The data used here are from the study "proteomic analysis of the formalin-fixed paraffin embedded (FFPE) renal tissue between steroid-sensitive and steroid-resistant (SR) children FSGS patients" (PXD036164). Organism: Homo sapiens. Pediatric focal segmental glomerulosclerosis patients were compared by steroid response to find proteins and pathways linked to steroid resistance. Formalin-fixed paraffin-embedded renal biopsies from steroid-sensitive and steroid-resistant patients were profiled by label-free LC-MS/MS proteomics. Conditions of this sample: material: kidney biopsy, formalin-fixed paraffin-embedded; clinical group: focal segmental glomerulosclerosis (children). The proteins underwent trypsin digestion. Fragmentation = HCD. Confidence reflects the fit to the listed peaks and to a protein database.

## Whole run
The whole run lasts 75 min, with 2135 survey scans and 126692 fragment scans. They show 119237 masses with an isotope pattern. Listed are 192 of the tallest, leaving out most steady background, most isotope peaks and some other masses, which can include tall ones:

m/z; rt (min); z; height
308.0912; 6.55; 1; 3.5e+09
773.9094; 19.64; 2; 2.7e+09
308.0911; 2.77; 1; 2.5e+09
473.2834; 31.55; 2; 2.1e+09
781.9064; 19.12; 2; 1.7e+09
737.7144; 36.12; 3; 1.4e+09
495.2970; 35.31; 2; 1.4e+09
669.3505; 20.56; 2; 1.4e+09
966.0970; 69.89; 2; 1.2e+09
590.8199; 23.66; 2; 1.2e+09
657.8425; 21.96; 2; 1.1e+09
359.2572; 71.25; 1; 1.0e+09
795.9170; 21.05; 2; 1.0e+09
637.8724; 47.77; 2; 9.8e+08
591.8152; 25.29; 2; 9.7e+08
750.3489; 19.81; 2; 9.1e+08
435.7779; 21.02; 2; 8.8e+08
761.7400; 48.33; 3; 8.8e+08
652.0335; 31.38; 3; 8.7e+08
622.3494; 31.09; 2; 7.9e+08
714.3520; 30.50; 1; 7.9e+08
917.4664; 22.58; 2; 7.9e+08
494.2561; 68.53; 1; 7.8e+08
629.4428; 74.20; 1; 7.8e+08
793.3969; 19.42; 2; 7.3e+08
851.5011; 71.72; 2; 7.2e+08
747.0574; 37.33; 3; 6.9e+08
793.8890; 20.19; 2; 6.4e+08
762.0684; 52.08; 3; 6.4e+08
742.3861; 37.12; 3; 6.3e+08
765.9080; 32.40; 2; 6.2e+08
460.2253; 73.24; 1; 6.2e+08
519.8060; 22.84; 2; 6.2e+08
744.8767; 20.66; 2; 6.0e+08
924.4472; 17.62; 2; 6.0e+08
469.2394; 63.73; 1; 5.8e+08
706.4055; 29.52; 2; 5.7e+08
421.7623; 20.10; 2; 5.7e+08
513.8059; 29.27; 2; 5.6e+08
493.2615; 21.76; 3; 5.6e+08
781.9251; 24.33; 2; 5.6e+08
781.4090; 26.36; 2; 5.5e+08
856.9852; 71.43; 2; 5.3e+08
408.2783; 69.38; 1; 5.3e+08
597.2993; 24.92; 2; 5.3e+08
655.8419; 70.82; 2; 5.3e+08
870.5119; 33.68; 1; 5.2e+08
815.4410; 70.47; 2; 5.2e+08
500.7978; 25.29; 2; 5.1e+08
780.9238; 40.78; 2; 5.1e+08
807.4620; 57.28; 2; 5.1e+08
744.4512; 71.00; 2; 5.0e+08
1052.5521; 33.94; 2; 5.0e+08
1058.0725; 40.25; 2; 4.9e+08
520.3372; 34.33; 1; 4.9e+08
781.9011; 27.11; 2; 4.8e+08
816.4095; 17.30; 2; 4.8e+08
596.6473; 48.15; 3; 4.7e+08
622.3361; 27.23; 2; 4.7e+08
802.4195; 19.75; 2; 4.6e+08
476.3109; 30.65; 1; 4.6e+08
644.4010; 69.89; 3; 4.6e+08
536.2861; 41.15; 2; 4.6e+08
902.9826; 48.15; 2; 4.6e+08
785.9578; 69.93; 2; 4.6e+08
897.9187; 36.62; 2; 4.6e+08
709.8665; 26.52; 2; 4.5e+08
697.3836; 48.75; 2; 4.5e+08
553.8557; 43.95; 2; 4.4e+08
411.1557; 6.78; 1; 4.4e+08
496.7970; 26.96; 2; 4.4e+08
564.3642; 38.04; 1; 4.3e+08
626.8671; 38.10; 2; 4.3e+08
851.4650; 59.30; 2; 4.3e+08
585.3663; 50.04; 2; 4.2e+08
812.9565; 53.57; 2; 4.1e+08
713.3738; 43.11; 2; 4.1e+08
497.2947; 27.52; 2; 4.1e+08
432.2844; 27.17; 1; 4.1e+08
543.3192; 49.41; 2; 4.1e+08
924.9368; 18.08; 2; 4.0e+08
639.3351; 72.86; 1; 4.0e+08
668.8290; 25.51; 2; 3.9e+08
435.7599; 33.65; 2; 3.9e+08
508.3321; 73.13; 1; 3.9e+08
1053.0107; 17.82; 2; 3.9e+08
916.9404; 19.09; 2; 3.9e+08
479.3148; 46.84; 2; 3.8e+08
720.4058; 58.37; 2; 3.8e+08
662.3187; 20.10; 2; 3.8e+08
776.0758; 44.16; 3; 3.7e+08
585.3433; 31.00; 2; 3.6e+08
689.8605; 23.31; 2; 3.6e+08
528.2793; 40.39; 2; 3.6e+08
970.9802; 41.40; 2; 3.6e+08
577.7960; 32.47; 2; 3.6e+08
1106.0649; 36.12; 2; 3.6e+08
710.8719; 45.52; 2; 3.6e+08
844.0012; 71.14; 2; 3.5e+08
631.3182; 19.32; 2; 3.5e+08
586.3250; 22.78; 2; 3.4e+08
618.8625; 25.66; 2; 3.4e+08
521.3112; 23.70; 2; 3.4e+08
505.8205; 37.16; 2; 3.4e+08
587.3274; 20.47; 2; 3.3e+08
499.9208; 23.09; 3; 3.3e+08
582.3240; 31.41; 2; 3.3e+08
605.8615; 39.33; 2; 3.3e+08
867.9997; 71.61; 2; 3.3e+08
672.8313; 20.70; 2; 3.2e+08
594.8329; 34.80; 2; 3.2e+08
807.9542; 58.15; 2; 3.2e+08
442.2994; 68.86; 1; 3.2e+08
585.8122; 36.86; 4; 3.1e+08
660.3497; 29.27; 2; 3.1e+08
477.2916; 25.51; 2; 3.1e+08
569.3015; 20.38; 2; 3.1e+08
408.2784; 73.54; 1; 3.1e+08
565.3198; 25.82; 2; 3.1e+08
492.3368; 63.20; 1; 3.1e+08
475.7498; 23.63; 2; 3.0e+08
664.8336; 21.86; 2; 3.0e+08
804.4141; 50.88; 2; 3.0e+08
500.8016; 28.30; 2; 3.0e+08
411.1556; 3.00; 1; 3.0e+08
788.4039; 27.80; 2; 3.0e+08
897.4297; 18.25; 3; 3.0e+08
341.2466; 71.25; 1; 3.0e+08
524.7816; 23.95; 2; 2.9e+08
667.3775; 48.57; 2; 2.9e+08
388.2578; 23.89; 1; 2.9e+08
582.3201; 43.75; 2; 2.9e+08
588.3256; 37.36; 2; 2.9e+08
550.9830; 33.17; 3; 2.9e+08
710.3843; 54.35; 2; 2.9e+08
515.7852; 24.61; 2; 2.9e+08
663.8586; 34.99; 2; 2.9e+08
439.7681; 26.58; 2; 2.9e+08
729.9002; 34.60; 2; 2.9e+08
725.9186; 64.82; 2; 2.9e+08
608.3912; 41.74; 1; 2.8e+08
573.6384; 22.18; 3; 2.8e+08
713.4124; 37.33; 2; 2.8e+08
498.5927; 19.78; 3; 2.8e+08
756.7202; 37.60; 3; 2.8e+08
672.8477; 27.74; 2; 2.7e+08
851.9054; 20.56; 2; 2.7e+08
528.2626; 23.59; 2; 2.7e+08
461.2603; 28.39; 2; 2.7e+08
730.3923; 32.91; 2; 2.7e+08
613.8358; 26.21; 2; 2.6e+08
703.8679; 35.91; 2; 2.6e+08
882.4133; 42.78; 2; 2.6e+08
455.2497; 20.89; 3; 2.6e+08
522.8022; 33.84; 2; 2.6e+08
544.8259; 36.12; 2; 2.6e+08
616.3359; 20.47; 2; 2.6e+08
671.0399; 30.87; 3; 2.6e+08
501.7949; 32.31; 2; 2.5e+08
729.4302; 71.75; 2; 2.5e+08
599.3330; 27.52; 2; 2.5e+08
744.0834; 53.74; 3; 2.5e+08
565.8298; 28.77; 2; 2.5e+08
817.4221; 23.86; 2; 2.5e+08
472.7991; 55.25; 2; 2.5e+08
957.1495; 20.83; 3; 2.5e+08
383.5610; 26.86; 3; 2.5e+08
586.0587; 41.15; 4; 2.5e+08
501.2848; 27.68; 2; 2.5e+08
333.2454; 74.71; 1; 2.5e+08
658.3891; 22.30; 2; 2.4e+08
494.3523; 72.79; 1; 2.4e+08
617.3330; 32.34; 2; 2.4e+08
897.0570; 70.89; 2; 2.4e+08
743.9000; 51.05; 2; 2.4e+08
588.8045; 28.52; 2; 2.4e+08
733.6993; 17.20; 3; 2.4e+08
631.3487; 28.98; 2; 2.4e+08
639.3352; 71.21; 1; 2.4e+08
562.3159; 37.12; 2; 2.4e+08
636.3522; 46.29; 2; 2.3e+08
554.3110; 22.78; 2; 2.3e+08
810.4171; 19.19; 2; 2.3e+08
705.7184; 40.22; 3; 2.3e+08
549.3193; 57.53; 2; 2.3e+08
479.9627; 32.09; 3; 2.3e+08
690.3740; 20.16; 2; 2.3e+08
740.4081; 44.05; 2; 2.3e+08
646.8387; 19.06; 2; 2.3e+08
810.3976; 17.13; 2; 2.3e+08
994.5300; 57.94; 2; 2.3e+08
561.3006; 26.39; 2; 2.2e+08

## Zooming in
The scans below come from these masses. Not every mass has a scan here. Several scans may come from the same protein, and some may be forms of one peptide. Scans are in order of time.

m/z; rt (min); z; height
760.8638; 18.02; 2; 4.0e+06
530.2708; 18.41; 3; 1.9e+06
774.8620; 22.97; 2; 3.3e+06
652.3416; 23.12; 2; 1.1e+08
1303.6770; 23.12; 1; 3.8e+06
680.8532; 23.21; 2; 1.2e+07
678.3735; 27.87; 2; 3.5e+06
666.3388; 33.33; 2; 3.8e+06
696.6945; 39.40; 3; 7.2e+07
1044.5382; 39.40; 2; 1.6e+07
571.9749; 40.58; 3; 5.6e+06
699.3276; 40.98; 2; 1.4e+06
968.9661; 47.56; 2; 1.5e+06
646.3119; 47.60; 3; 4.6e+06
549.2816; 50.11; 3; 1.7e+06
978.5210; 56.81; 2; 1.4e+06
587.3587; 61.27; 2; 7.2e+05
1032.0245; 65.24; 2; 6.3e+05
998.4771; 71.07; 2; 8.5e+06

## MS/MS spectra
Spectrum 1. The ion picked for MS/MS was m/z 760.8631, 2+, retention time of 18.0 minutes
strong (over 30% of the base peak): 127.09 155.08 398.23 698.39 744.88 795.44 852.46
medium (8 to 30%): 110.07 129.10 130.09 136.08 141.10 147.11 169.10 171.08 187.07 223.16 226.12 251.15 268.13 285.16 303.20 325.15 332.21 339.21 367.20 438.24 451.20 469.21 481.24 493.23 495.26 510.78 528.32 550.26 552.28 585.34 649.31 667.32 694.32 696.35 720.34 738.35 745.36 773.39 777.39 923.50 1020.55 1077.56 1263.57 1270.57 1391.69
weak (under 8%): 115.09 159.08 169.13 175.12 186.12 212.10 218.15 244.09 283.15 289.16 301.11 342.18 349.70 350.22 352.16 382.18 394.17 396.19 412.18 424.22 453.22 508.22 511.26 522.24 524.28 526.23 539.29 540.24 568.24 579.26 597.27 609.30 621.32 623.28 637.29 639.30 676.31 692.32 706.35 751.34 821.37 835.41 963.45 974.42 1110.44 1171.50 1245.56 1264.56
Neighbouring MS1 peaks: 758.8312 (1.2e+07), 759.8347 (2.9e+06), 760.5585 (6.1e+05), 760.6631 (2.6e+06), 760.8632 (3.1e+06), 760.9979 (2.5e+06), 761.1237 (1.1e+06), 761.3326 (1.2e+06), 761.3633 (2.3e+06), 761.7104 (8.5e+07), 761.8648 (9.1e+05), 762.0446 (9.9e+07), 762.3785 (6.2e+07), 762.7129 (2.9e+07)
Candidates, best first:
1. HLVGVC[Carbamidomethyl]YTEDEAK - 90%
Fragment matches: 110.07 (H immonium) | 129.10 (y1-18) | 130.09 (y1-17) | 136.08 (Y immonium) | 147.11 (y1) | 218.15 (y2) | 223.16 (a2) | 251.15 (b2) | 332.21 (b3-18) | 350.22 (b3) | 692.32 (y6) | 1171.50 (y10) | 1270.57 (y11)

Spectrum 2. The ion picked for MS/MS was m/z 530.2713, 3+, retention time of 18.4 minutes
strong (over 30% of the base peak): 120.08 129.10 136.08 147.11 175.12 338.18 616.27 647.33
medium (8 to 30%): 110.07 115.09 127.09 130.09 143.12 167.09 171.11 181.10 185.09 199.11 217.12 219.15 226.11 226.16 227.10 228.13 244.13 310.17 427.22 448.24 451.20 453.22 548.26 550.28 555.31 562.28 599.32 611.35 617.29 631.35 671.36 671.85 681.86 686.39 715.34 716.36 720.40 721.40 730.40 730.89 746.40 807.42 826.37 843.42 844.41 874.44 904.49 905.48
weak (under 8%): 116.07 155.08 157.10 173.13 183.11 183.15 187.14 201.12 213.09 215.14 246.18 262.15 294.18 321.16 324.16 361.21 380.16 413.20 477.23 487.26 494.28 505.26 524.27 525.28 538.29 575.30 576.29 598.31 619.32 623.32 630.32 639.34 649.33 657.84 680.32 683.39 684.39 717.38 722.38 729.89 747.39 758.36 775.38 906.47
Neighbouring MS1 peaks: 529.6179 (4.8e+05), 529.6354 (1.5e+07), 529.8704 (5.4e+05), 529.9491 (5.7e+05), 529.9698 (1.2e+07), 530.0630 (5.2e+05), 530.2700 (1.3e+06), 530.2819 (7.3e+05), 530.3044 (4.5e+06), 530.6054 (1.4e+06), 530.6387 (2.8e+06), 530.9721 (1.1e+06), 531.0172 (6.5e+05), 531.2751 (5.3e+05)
Candidates, best first:
1. [Carbamidomethyl]-VPHNAAVQVYDYR - 55%
2. VPH[Carbamidomethyl]NAAVQVYDYR - 30%
Too few site-determining ions to place the modification firmly.
Fragment matches (best match): 110.07 (H immonium) | 129.10 (a1) | 136.08 (Y immonium) | 157.10 (b1) | 175.12 (y1) | 226.16 (a2) | 227.10 (y3^2) | 321.16 (y2-17) | 324.16 (b6^2) | 338.18 (y2) | 413.20 (y6-18^2) | 487.26 (b9^2) | 505.26 (b4) | 524.27 (parent-18^3) | 576.29 (b5) | 616.27 (y4) | 617.29 (b11-18^2) | 647.33 (b6) | 715.34 (y5) | 746.40 (b7) | 826.37 (y6-17) | 843.42 (y6) | 874.44 (b8)

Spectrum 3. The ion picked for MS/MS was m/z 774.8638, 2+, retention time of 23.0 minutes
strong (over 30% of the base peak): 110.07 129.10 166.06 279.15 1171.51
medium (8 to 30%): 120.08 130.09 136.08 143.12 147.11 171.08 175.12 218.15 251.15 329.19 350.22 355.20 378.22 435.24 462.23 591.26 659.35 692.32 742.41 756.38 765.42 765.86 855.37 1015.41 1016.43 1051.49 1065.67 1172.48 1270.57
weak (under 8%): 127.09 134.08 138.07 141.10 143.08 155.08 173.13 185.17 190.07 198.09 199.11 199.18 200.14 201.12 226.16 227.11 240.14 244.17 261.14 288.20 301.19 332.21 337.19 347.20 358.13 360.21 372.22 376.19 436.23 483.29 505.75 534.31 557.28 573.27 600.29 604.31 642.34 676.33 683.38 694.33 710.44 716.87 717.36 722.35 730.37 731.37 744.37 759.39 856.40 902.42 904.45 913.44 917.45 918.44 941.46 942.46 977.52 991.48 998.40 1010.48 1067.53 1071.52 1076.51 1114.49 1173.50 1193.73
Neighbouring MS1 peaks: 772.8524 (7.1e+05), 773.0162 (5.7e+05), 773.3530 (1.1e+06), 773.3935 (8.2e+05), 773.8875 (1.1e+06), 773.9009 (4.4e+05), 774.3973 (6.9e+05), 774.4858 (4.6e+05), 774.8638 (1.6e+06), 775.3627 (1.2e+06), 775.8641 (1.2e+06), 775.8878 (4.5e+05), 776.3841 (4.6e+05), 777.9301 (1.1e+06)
Against scan 1, this peptide measures about 28.00 Da heavier. Shared peaks include scan 1's y1, y2, y6, y10 and y11. Shifted by that mass: scan 1's b2 to 279.15, b3 to 378.22.
Candidates, best first:
1. [Formyl]-HLVGVC[Carbamidomethyl]YTEDEAK - 90%
Fragment matches: 110.07 (H immonium) | 129.10 (y1-18) | 130.09 (y1-17) | 136.08 (Y immonium) | 138.07 (a1) | 147.11 (y1) | 166.06 (b1) | 200.14 (y2-18) | 201.12 (y2-17) | 218.15 (y2) | 251.15 (a2) | 261.14 (b2-18) | 279.15 (b2) | 329.19 (y3-18) | 347.20 (y3) | 350.22 (a3) | 360.21 (b3-18) | 378.22 (b3) | 435.24 (b4) | 462.23 (y4) | 534.31 (b5) | 591.26 (y5) | 676.33 (b6-18) | 692.32 (y6) | 765.86 (parent-18^2) | 1015.41 (y8) | 1171.51 (y10) | 1270.57 (y11)

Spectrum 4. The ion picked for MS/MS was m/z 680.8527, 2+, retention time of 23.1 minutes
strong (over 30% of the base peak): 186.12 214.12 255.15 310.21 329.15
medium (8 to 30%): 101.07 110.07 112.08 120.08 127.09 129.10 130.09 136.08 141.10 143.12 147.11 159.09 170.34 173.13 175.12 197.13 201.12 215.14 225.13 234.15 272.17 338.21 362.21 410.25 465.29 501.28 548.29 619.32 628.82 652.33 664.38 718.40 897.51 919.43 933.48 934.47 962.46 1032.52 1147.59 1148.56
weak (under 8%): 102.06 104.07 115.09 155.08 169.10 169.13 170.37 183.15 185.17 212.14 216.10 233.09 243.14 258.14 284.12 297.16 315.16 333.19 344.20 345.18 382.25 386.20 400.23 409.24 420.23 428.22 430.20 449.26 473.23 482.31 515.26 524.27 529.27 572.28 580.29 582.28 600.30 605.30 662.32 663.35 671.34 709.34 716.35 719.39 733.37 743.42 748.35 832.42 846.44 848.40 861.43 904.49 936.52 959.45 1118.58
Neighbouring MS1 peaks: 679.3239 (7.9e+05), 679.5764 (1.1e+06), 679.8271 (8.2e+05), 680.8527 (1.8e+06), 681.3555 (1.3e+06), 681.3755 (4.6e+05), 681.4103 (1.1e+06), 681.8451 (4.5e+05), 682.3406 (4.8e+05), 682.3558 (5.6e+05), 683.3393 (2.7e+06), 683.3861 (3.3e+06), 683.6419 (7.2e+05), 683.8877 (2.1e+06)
Candidates, best first:
1. [Carbamidomethyl]-GVDVSQVAWQSK - 70%
Fragment matches: 101.07 (Q immonium) | 129.10 (y1-18) | 130.09 (y1-17) | 147.11 (y1) | 159.09 (W immonium) | 186.12 (a2) | 214.12 (b2) | 234.15 (y2) | 329.15 (b3) | 344.20 (y3-18) | 345.18 (y3-17) | 362.21 (y3) | 386.20 (internal SQVA) | 428.22 (b4) | 430.20 (internal DVSQ) | 515.26 (b5) | 548.29 (y4) | 619.32 (y5) | 718.40 (y6) | 846.44 (y7) | 933.48 (y8) | 1147.59 (y10)

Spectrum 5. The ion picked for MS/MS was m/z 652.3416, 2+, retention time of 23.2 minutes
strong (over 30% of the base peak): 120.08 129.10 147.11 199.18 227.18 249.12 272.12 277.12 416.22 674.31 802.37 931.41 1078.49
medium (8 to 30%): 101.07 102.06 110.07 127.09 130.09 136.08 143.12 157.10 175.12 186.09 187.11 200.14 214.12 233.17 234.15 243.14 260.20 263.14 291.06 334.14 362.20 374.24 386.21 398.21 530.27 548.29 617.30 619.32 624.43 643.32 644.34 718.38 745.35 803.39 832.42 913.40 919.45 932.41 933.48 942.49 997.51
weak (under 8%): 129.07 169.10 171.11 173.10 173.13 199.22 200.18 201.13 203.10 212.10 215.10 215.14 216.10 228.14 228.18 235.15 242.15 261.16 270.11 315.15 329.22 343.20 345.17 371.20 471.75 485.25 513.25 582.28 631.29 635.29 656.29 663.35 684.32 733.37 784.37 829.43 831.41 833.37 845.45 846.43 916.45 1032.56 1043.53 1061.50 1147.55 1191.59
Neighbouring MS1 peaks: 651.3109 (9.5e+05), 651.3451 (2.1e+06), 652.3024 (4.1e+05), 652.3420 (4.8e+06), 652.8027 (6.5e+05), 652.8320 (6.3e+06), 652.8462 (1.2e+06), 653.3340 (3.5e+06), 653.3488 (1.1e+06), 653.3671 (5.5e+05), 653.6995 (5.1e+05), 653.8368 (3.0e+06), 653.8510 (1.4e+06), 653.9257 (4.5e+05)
Candidates, best first:
1. GVDVSQVAWQSK - 99%
Fragment matches: 101.07 (Q immonium) | 129.10 (a2) | 130.09 (y1-17) | 147.11 (y1) | 157.10 (b2) | 234.15 (y2) | 272.12 (b3) | 343.20 (a4) | 345.17 (y3-17) | 362.20 (y3) | 371.20 (b4) | 386.21 (internal SQVA) | 485.25 (internal QVAW) | 530.27 (y4-18) | 548.29 (y4) | 619.32 (y5) | 643.32 (parent-18^2) | 718.38 (y6) | 829.43 (y7-17) | 846.43 (y7) | 916.45 (y8-17) | 933.48 (y8) | 1032.56 (y9) | 1147.55 (y10)

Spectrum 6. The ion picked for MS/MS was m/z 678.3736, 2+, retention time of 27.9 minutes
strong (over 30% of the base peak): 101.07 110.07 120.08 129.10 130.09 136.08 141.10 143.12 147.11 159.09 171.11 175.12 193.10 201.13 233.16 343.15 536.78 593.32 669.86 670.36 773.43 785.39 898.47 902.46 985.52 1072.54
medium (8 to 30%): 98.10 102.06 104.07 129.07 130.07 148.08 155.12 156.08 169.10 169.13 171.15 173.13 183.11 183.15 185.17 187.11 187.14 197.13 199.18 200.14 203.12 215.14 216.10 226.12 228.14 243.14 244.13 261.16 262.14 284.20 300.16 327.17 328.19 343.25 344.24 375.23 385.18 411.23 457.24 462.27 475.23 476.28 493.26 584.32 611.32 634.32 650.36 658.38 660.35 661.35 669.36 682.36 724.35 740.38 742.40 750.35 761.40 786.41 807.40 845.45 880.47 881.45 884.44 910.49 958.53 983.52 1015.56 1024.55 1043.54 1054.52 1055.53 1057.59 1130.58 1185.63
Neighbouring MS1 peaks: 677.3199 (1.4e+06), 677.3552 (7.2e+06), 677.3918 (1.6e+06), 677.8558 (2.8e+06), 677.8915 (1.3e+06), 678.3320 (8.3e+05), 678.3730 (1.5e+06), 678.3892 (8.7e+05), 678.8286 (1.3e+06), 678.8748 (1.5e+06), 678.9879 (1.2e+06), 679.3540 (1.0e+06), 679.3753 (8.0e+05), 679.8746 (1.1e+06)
Candidates, best first:
1. GLLSSLDH[Carbamidomethyl]TSIR - 75%
Fragment matches: 110.07 (H immonium) | 143.12 (a2) | 171.11 (b2) | 175.12 (y1) | 284.20 (b3) | 375.23 (y3) | 476.28 (y4) | 493.26 (y8^2) | 536.78 (y9^2) | 584.32 (y10-18^2) | 593.32 (y10^2) | 669.36 (parent-18^2) | 669.86 (parent-17^2) | 670.36 (y5) | 785.39 (y6) | 880.47 (b8) | 881.45 (y7-17) | 898.47 (y7) | 985.52 (y8) | 1054.52 (y9-18) | 1055.53 (y9-17) | 1072.54 (y9) | 1185.63 (y10)

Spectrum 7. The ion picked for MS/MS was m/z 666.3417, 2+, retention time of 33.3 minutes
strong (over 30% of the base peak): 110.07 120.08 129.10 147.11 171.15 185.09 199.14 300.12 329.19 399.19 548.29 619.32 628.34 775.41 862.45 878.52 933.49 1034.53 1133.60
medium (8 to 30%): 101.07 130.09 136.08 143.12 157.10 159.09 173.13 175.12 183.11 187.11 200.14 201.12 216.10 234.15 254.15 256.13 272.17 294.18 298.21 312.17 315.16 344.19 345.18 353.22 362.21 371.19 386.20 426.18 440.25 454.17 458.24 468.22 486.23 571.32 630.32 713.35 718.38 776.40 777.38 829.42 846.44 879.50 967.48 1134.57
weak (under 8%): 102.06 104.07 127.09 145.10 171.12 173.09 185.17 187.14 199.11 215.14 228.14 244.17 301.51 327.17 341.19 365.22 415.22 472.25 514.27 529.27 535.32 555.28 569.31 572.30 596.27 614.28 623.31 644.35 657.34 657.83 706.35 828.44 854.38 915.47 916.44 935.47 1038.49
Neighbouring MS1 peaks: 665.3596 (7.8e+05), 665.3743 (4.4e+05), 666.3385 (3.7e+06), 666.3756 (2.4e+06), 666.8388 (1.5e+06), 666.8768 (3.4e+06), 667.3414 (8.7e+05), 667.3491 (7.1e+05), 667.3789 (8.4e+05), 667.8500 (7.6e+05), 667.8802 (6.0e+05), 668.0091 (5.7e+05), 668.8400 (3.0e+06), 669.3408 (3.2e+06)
Relative to scan 5, this peptide measures about 28.00 Da heavier. Shared peaks include scan 5's y1, y2, y3, y4, y5, y6, y7 and y8. Moved by the same mass: that scan's b2 to 185.09, b3 to 300.12, b4 to 399.19.
Candidates, best first:
1. [Formyl]-GVDVSQVAWQSK - 85%
Fragment matches: 101.07 (Q immonium) | 129.10 (y1-18) | 130.09 (y1-17) | 147.11 (y1) | 157.10 (a2) | 159.09 (W immonium) | 185.09 (b2) | 234.15 (y2) | 300.12 (b3) | 344.19 (y3-18) | 345.18 (y3-17) | 362.21 (y3) | 371.19 (a4) | 399.19 (b4) | 415.22 (y7-17^2) | 458.24 (y8-18^2) | 468.22 (b5-18) | 548.29 (y4) | 596.27 (b6-18) | 614.28 (b6) | 619.32 (y5) | 657.83 (parent-17^2) | 713.35 (b7) | 718.38 (y6) | 828.44 (y7-18) | 829.42 (y7-17) | 846.44 (y7) | 915.47 (y8-18) | 933.49 (y8)

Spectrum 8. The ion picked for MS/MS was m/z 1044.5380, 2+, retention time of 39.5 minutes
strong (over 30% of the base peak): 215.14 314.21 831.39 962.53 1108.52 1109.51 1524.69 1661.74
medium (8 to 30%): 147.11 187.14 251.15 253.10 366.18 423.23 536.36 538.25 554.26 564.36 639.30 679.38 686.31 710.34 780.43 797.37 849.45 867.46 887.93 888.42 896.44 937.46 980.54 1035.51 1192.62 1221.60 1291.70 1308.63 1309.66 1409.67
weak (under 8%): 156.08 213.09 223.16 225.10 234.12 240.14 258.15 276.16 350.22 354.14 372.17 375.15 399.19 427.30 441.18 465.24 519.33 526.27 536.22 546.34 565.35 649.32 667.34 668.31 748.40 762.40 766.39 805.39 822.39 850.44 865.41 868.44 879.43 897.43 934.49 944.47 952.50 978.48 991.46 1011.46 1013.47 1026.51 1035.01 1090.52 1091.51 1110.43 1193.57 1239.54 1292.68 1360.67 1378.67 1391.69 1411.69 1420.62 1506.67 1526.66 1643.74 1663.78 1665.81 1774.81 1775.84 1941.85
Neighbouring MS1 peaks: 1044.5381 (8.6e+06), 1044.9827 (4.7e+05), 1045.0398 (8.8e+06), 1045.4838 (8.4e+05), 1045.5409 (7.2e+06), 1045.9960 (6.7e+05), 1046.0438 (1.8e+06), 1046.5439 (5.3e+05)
Candidates, best first:
1. TIVLHDTSLPDVSATDFEK - 99%
Fragment matches: 147.11 (y1) | 187.14 (a2) | 213.09 (internal PD) | 215.14 (b2) | 223.16 (internal LH-28) | 225.10 (internal HD-28) | 251.15 (internal LH) | 253.10 (internal HD) | 258.15 (y2-18) | 276.16 (y2) | 314.21 (b3) | 350.22 (internal VLH) | 354.14 (internal HDT) | 366.18 (internal LHD) | 375.15 (internal SATD) | 399.19 (internal PDVS) | 423.23 (y3) | 427.30 (b4) | 465.24 (internal VLHD) | 536.36 (a5) | 538.25 (y4) | 546.34 (b5-18) | 564.36 (b5) | 639.30 (y5) | 679.38 (b6) | 710.34 (y6) | 780.43 (b7) | 797.37 (y7) | 822.39 (y15-18^2) | 831.39 (y15^2) | 849.45 (b8-18) | 867.46 (b8) | 879.43 (y16-17^2) | 887.93 (y16^2) | 896.44 (y8) | 937.46 (y17^2) | 962.53 (b9-18) | 980.54 (b9) | 1011.46 (y9) | 1035.51 (parent-18^2) | 1090.52 (y10-18) | 1091.51 (y10-17) | 1108.52 (y10) | 1192.62 (b11) | 1221.60 (y11) | 1291.70 (b12) | 1308.63 (y12) | 1391.69 (y13-18) | 1409.67 (y13) | 1524.69 (y14) | 1643.74 (y15-18)

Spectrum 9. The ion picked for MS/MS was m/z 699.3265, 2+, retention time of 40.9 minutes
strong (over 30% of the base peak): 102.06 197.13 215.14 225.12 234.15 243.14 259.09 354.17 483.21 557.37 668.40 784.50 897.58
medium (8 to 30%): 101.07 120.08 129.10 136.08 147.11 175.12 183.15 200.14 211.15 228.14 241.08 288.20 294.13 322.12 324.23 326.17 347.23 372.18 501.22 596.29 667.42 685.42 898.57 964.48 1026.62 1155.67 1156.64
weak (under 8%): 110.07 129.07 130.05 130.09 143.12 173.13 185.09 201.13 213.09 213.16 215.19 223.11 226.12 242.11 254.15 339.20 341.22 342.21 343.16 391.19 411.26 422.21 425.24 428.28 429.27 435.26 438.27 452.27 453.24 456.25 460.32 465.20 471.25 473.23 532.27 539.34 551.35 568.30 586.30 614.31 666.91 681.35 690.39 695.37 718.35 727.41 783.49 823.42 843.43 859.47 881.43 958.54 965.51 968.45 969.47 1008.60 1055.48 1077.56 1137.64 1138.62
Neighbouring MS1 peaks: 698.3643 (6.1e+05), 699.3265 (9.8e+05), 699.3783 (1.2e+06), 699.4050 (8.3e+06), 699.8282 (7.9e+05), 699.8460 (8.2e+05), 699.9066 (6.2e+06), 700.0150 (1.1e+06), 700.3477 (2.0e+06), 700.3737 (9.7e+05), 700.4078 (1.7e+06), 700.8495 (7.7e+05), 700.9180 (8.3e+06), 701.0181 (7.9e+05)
Candidates, best first:
1. [Acetyl]-AAGTSSYWEDLR - 90%
Fragment matches: 102.06 (E immonium) | 136.08 (Y immonium) | 175.12 (y1) | 185.09 (b2) | 242.11 (b3) | 288.20 (y2) | 343.16 (b4) | 532.27 (y4) | 718.35 (y5) | 881.43 (y6) | 968.45 (y7) | 1055.48 (y8)

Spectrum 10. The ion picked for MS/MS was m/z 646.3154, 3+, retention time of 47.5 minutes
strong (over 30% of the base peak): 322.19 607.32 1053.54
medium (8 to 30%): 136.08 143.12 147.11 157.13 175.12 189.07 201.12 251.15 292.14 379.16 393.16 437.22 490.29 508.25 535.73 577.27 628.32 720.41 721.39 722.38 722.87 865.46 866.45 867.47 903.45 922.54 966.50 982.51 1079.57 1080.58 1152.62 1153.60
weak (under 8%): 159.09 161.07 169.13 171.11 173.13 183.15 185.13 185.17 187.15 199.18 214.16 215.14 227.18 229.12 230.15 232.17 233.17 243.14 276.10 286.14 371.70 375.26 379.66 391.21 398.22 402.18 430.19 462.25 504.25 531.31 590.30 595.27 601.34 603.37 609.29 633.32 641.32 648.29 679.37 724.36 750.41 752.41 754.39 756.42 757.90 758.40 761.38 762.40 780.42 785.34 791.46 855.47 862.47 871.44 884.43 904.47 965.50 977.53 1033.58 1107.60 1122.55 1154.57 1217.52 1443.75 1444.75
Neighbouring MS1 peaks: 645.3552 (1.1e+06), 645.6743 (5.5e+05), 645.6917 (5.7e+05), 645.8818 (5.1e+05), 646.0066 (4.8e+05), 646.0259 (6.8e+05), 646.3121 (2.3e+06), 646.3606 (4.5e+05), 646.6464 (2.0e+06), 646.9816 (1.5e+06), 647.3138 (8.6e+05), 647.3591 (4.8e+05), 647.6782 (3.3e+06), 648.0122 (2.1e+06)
Candidates, best first:
1. MGSM[Oxidation]APGHVADFLVADFR - 98%
Fragment matches: 143.12 (internal VA-28) | 161.07 (a2) | 171.11 (internal VA) | 175.12 (y1) | 189.07 (b2) | 276.10 (b3) | 286.14 (internal VAD) | 292.14 (internal PGH) | 322.19 (y2) | 391.21 (internal PGHV) | 393.16 (b8^2) | 437.22 (y3) | 462.25 (internal PGHVA) | 508.25 (y4) | 535.73 (b11^2) | 577.27 (internal PGHVAD) | 590.30 (y5-17) | 607.32 (y5) | 720.41 (y6) | 722.38 (y13^2) | 757.90 (y14^2) | 758.40 (y14^2 isotope) | 867.47 (y7) | 871.44 (y17-64^2) | 903.45 (y17^2) | 982.51 (y8) | 1053.54 (y9) | 1152.62 (y10) | 1217.52 (b12) | 1443.75 (y13) | 1444.75 (y13 isotope)

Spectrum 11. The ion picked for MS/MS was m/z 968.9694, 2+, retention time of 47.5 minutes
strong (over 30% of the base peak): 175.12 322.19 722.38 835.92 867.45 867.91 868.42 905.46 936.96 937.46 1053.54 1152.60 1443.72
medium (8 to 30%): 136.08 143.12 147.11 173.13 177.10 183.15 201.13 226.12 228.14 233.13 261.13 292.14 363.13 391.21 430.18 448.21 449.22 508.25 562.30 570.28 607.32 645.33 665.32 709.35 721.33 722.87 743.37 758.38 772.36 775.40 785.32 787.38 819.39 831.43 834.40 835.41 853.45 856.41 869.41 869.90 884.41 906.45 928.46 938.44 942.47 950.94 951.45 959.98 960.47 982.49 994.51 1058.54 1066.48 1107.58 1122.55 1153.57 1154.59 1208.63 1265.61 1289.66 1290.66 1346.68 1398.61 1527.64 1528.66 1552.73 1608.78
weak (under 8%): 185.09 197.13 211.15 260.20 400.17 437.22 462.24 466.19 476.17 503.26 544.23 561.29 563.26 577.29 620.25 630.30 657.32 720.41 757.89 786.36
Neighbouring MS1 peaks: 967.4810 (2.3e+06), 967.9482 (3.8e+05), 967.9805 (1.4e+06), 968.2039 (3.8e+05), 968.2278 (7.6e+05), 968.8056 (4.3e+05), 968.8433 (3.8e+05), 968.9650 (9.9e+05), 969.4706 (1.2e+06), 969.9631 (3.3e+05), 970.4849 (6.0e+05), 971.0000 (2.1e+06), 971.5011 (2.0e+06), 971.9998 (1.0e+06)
The same neutral mass as scan 10, at another charge and at about the same time. Recurring here: scan 10's y4, y5, y6, y8, y9, y10, y13^2 and y14^2.
Candidates, best first:
1. MGSM[Oxidation]APGHVADFLVADFR - 55%
2. M[Oxidation]GSMAPGHVADFLVADFR - 45%
Too few site-determining ions to place the modification firmly.
Fragment matches (best match): 175.12 (y1) | 292.14 (internal PGH) | 322.19 (y2) | 391.21 (internal PGHV) | 437.22 (y3) | 476.17 (b5-18) | 508.25 (y4) | 607.32 (y5) | 645.33 (y11^2) | 665.32 (y12-17^2) | 720.41 (y6) | 722.38 (y13^2) | 757.89 (y14^2) | 936.96 (parent-64^2) | 937.46 (parent-64^2 isotope) | 982.49 (y8) | 1053.54 (y9) | 1152.60 (y10) | 1289.66 (y11) | 1290.66 (y11 isotope) | 1346.68 (y12) | 1443.72 (y13)

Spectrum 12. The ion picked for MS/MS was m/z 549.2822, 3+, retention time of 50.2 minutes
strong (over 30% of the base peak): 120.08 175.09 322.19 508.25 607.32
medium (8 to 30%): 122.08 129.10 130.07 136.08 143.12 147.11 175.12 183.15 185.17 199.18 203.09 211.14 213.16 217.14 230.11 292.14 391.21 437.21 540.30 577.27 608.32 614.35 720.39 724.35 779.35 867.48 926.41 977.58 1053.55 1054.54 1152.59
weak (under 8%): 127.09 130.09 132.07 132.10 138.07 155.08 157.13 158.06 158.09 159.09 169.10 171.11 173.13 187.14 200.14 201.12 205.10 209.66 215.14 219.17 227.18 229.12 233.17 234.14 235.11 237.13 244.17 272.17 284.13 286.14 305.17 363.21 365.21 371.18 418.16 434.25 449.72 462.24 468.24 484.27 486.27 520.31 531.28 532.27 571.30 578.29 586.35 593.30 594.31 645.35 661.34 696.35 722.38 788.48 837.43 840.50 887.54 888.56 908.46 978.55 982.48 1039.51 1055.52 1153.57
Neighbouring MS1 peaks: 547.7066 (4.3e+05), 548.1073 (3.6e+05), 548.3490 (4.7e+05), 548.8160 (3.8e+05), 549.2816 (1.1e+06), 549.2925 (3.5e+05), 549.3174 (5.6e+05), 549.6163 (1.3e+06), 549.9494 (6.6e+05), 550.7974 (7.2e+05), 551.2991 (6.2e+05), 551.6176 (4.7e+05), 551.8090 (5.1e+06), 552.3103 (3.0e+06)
Relative to scan 10, this peptide measures about 291.10 Da lighter. The peaks in common include that scan's y1, y2, y3, y4, y5, y7, y9 and y13^2. Shifted by that mass: that scan's b12 to 926.41 (b9 here).
Candidates, best first:
1. MAPGHVADFLVADFR - 99%
Fragment matches: 120.08 (F immonium) | 158.09 (y1-17) | 175.09 (a2) | 175.12 (y1) | 203.09 (b2) | 286.14 (internal VAD) | 292.14 (internal PGH) | 305.17 (y2-17) | 322.19 (y2) | 391.21 (internal PGHV) | 434.25 (y7^2) | 437.21 (y3) | 508.25 (y4) | 577.27 (internal PGHVAD) | 593.30 (b6) | 607.32 (y5) | 645.35 (y11^2) | 722.38 (y13^2) | 779.35 (b8) | 867.48 (y7) | 926.41 (b9) | 1039.51 (b10) | 1053.55 (y9) | 1152.59 (y10)

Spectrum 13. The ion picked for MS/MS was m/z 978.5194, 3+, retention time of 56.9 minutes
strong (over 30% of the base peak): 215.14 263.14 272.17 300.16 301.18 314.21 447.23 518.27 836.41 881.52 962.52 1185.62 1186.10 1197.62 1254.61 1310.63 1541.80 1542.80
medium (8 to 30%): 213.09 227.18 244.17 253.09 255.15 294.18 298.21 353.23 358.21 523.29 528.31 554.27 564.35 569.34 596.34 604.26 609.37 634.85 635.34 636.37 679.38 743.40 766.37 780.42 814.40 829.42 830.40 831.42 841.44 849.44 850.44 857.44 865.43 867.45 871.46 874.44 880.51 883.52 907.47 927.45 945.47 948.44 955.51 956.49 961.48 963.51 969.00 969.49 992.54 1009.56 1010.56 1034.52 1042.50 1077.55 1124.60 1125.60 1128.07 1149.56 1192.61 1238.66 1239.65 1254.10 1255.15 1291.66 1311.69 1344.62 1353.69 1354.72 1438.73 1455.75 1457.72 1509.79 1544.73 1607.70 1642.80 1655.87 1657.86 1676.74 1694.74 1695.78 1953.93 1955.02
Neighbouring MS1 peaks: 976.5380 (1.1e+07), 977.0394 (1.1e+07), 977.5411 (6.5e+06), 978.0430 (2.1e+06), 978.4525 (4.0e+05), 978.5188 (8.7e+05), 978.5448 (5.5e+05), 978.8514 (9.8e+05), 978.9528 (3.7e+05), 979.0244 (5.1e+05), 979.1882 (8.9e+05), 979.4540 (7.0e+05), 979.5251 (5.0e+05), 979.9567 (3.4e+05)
Candidates, best first:
1. TIVLHDTSLPDVSATDFEK[Methyl]VDLTQFK - 50%
2. TIVLHDTSLPDVSATDFE[Methyl]KVDLTQFK - 20%
3. TIVLHDTSLPDVSATDFEKVD[Methyl]LTQFK - 15%
Too few site-determining ions to place the modification firmly.
Fragment matches (best match): 215.14 (b2) | 294.18 (y2) | 314.21 (b3) | 523.29 (y4) | 564.35 (b5) | 634.85 (y10^2) | 636.37 (y5) | 679.38 (b6) | 780.42 (b7) | 849.44 (b8-18) | 850.44 (b8-18 isotope) | 867.45 (b8) | 871.46 (y15^2) | 962.52 (b9-18) | 969.00 (y17-17^2) | 1077.55 (y19^2) | 1128.07 (y20^2) | 1149.56 (b21^2) | 1192.61 (b11) | 1197.62 (b22-17^2) | 1254.10 (y22^2) | 1311.69 (b24-18^2) | 1642.80 (y14)

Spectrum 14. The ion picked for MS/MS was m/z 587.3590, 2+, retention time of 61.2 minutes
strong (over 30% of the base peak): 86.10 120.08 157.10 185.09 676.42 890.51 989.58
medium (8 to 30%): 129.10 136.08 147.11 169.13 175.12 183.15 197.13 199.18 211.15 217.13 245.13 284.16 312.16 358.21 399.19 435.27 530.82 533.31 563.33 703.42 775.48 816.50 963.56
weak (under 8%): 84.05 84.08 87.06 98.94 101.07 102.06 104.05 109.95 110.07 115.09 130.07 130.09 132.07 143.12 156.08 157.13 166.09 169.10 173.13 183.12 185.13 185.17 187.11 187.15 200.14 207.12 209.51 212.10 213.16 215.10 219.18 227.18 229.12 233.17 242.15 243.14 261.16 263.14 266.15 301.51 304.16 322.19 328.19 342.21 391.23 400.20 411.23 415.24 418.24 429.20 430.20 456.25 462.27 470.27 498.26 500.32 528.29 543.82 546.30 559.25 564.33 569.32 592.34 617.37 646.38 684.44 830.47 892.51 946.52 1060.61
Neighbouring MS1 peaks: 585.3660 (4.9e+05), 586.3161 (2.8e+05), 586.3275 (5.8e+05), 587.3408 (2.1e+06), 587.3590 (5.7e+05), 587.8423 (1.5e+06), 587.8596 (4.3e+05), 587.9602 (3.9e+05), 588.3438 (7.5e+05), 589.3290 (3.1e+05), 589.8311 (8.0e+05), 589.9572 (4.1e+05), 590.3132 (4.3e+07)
Candidates, best first:
1. LPFLGLALSSR - 99%
Fragment matches: 86.10 (L/I immonium) | 120.08 (F immonium) | 175.12 (y1) | 183.15 (a2) | 211.15 (b2) | 242.15 (internal GLA) | 358.21 (b3) | 415.24 (internal PFLG) | 462.27 (y4) | 530.82 (y10^2) | 533.31 (y5) | 703.42 (y7) | 816.50 (y8) | 946.52 (y9-17) | 963.56 (y9) | 1060.61 (y10)
Further peaks fit a co-eluting peptide: SPVDVLQIFR [z=2] - 185.09 (b2) | 284.16 (b3) | 322.19 (y2) | 399.19 (b4) | 435.27 (y3) | 498.26 (b5) | 563.33 (y4) | 890.51 (y7) | 989.58 (y8)

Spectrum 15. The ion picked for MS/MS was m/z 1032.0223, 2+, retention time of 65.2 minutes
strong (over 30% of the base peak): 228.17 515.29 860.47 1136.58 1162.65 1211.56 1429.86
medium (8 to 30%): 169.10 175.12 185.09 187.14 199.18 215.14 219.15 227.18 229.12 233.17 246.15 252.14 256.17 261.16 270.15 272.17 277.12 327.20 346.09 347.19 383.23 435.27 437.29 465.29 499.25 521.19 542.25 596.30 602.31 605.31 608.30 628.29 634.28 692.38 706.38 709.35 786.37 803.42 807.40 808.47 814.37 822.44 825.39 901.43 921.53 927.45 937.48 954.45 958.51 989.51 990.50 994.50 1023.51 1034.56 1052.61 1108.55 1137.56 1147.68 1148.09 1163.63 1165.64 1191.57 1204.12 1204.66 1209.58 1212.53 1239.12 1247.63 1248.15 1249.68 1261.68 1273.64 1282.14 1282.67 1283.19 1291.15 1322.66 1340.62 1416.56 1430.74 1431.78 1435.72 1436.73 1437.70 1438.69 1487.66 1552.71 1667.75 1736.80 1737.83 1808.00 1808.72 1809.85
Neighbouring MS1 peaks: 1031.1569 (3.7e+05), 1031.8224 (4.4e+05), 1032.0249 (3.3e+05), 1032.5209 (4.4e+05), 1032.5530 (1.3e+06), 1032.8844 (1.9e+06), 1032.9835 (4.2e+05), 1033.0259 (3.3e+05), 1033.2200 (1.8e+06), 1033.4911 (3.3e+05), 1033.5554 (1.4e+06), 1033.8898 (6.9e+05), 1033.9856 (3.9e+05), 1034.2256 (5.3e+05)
Candidates, best first:
1. [Carbamidomethyl]-VVAGDEWLFEGPGTYIPR - 70%
Fragment matches: 175.12 (y1) | 228.17 (a2) | 272.17 (y2) | 327.20 (b3) | 499.25 (b5) | 628.29 (b6) | 706.38 (y6) | 814.37 (b7) | 860.47 (y8) | 927.45 (b8) | 989.51 (y9) | 1023.51 (parent-17^2) | 1136.58 (y10) | 1249.68 (y11) | 1435.72 (y12) | 1436.73 (y12 isotope) | 1736.80 (y15)

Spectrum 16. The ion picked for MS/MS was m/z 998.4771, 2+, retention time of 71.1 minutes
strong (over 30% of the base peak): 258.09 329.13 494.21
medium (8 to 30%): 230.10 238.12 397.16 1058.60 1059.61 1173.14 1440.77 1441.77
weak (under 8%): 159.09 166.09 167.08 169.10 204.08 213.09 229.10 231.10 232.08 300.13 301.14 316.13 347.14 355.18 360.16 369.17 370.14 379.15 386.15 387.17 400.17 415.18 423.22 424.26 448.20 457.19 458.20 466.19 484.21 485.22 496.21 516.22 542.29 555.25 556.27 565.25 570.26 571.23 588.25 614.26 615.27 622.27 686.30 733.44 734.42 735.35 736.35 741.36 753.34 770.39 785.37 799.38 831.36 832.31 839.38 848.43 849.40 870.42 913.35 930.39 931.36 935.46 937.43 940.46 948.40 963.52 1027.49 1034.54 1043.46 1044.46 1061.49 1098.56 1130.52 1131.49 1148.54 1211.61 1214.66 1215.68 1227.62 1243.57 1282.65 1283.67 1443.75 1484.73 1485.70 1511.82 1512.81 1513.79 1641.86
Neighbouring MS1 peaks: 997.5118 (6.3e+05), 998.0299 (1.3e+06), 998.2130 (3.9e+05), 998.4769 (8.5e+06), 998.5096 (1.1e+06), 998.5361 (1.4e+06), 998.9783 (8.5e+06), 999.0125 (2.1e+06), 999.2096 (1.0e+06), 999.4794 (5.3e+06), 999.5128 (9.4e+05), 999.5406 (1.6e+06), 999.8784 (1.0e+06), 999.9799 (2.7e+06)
Candidates, best first:
1. GGNASNSC[Carbamidomethyl]TVLSLLGAPC[Carbamidomethyl]AF - 99%
Fragment matches: 166.09 (y1) | 229.10 (b3) | 300.13 (b4) | 329.13 (internal APC[Carbamidomethyl]) | 370.14 (b5-17) | 386.15 (internal GAPC[Carbamidomethyl]) | 387.17 (b5) | 397.16 (y3) | 400.17 (internal APC[Carbamidomethyl]A) | 494.21 (y4) | 565.25 (y5) | 622.27 (y6) | 735.35 (y7) | 848.43 (y8) | 931.36 (b10-17) | 935.46 (y9) | 948.40 (b10) | 1043.46 (b11-18) | 1061.49 (b11) | 1131.49 (b12-17) | 1243.57 (b13-18) | 1484.73 (b16-18) | 1485.70 (b16-17)

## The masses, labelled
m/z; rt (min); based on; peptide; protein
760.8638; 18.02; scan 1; HLVGVC[Carbamidomethyl]YTEDEAK; CYC1
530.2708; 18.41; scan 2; [Carbamidomethyl]-VPHNAAVQVYDYR (site uncertain); MVP
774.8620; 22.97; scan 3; [Formyl]-HLVGVC[Carbamidomethyl]YTEDEAK; CYC1
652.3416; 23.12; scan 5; GVDVSQVAWQSK; KHK
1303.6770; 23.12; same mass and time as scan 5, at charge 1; GVDVSQVAWQSK; KHK
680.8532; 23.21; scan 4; [Carbamidomethyl]-GVDVSQVAWQSK (uncertain); KHK, if the peptide is right
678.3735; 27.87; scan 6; GLLSSLDH[Carbamidomethyl]TSIR (uncertain); CYC1, if the peptide is right
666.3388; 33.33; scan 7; [Formyl]-GVDVSQVAWQSK; KHK
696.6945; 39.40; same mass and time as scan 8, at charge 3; TIVLHDTSLPDVSATDFEK; KHK
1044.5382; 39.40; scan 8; TIVLHDTSLPDVSATDFEK; KHK
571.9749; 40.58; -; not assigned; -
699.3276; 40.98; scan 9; [Acetyl]-AAGTSSYWEDLR; GOSR1
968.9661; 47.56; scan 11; MGSM[Oxidation]APGHVADFLVADFR (site uncertain); KHK
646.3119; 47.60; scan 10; MGSM[Oxidation]APGHVADFLVADFR; KHK
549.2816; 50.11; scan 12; MAPGHVADFLVADFR; KHK
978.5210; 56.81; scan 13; TIVLHDTSLPDVSATDFEK[Methyl]VDLTQFK (site uncertain); KHK
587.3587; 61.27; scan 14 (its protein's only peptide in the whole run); LPFLGLALSSR; ERCC2 (rests on one peptide)
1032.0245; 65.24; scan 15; [Carbamidomethyl]-VVAGDEWLFEGPGTYIPR (uncertain); MVP, if the peptide is right
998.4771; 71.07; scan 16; GGNASNSC[Carbamidomethyl]TVLSLLGAPC[Carbamidomethyl]AF; KHK

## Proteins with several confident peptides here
- Scans 5, 7, 8, 10, 11, 12, 13 and 16: 6 peptides of Ketohexokinase (KHK, P50053). These scans cover residues 40-77, 80-91 and 109-134 of its 298 residues. Scan 4 may belong here too.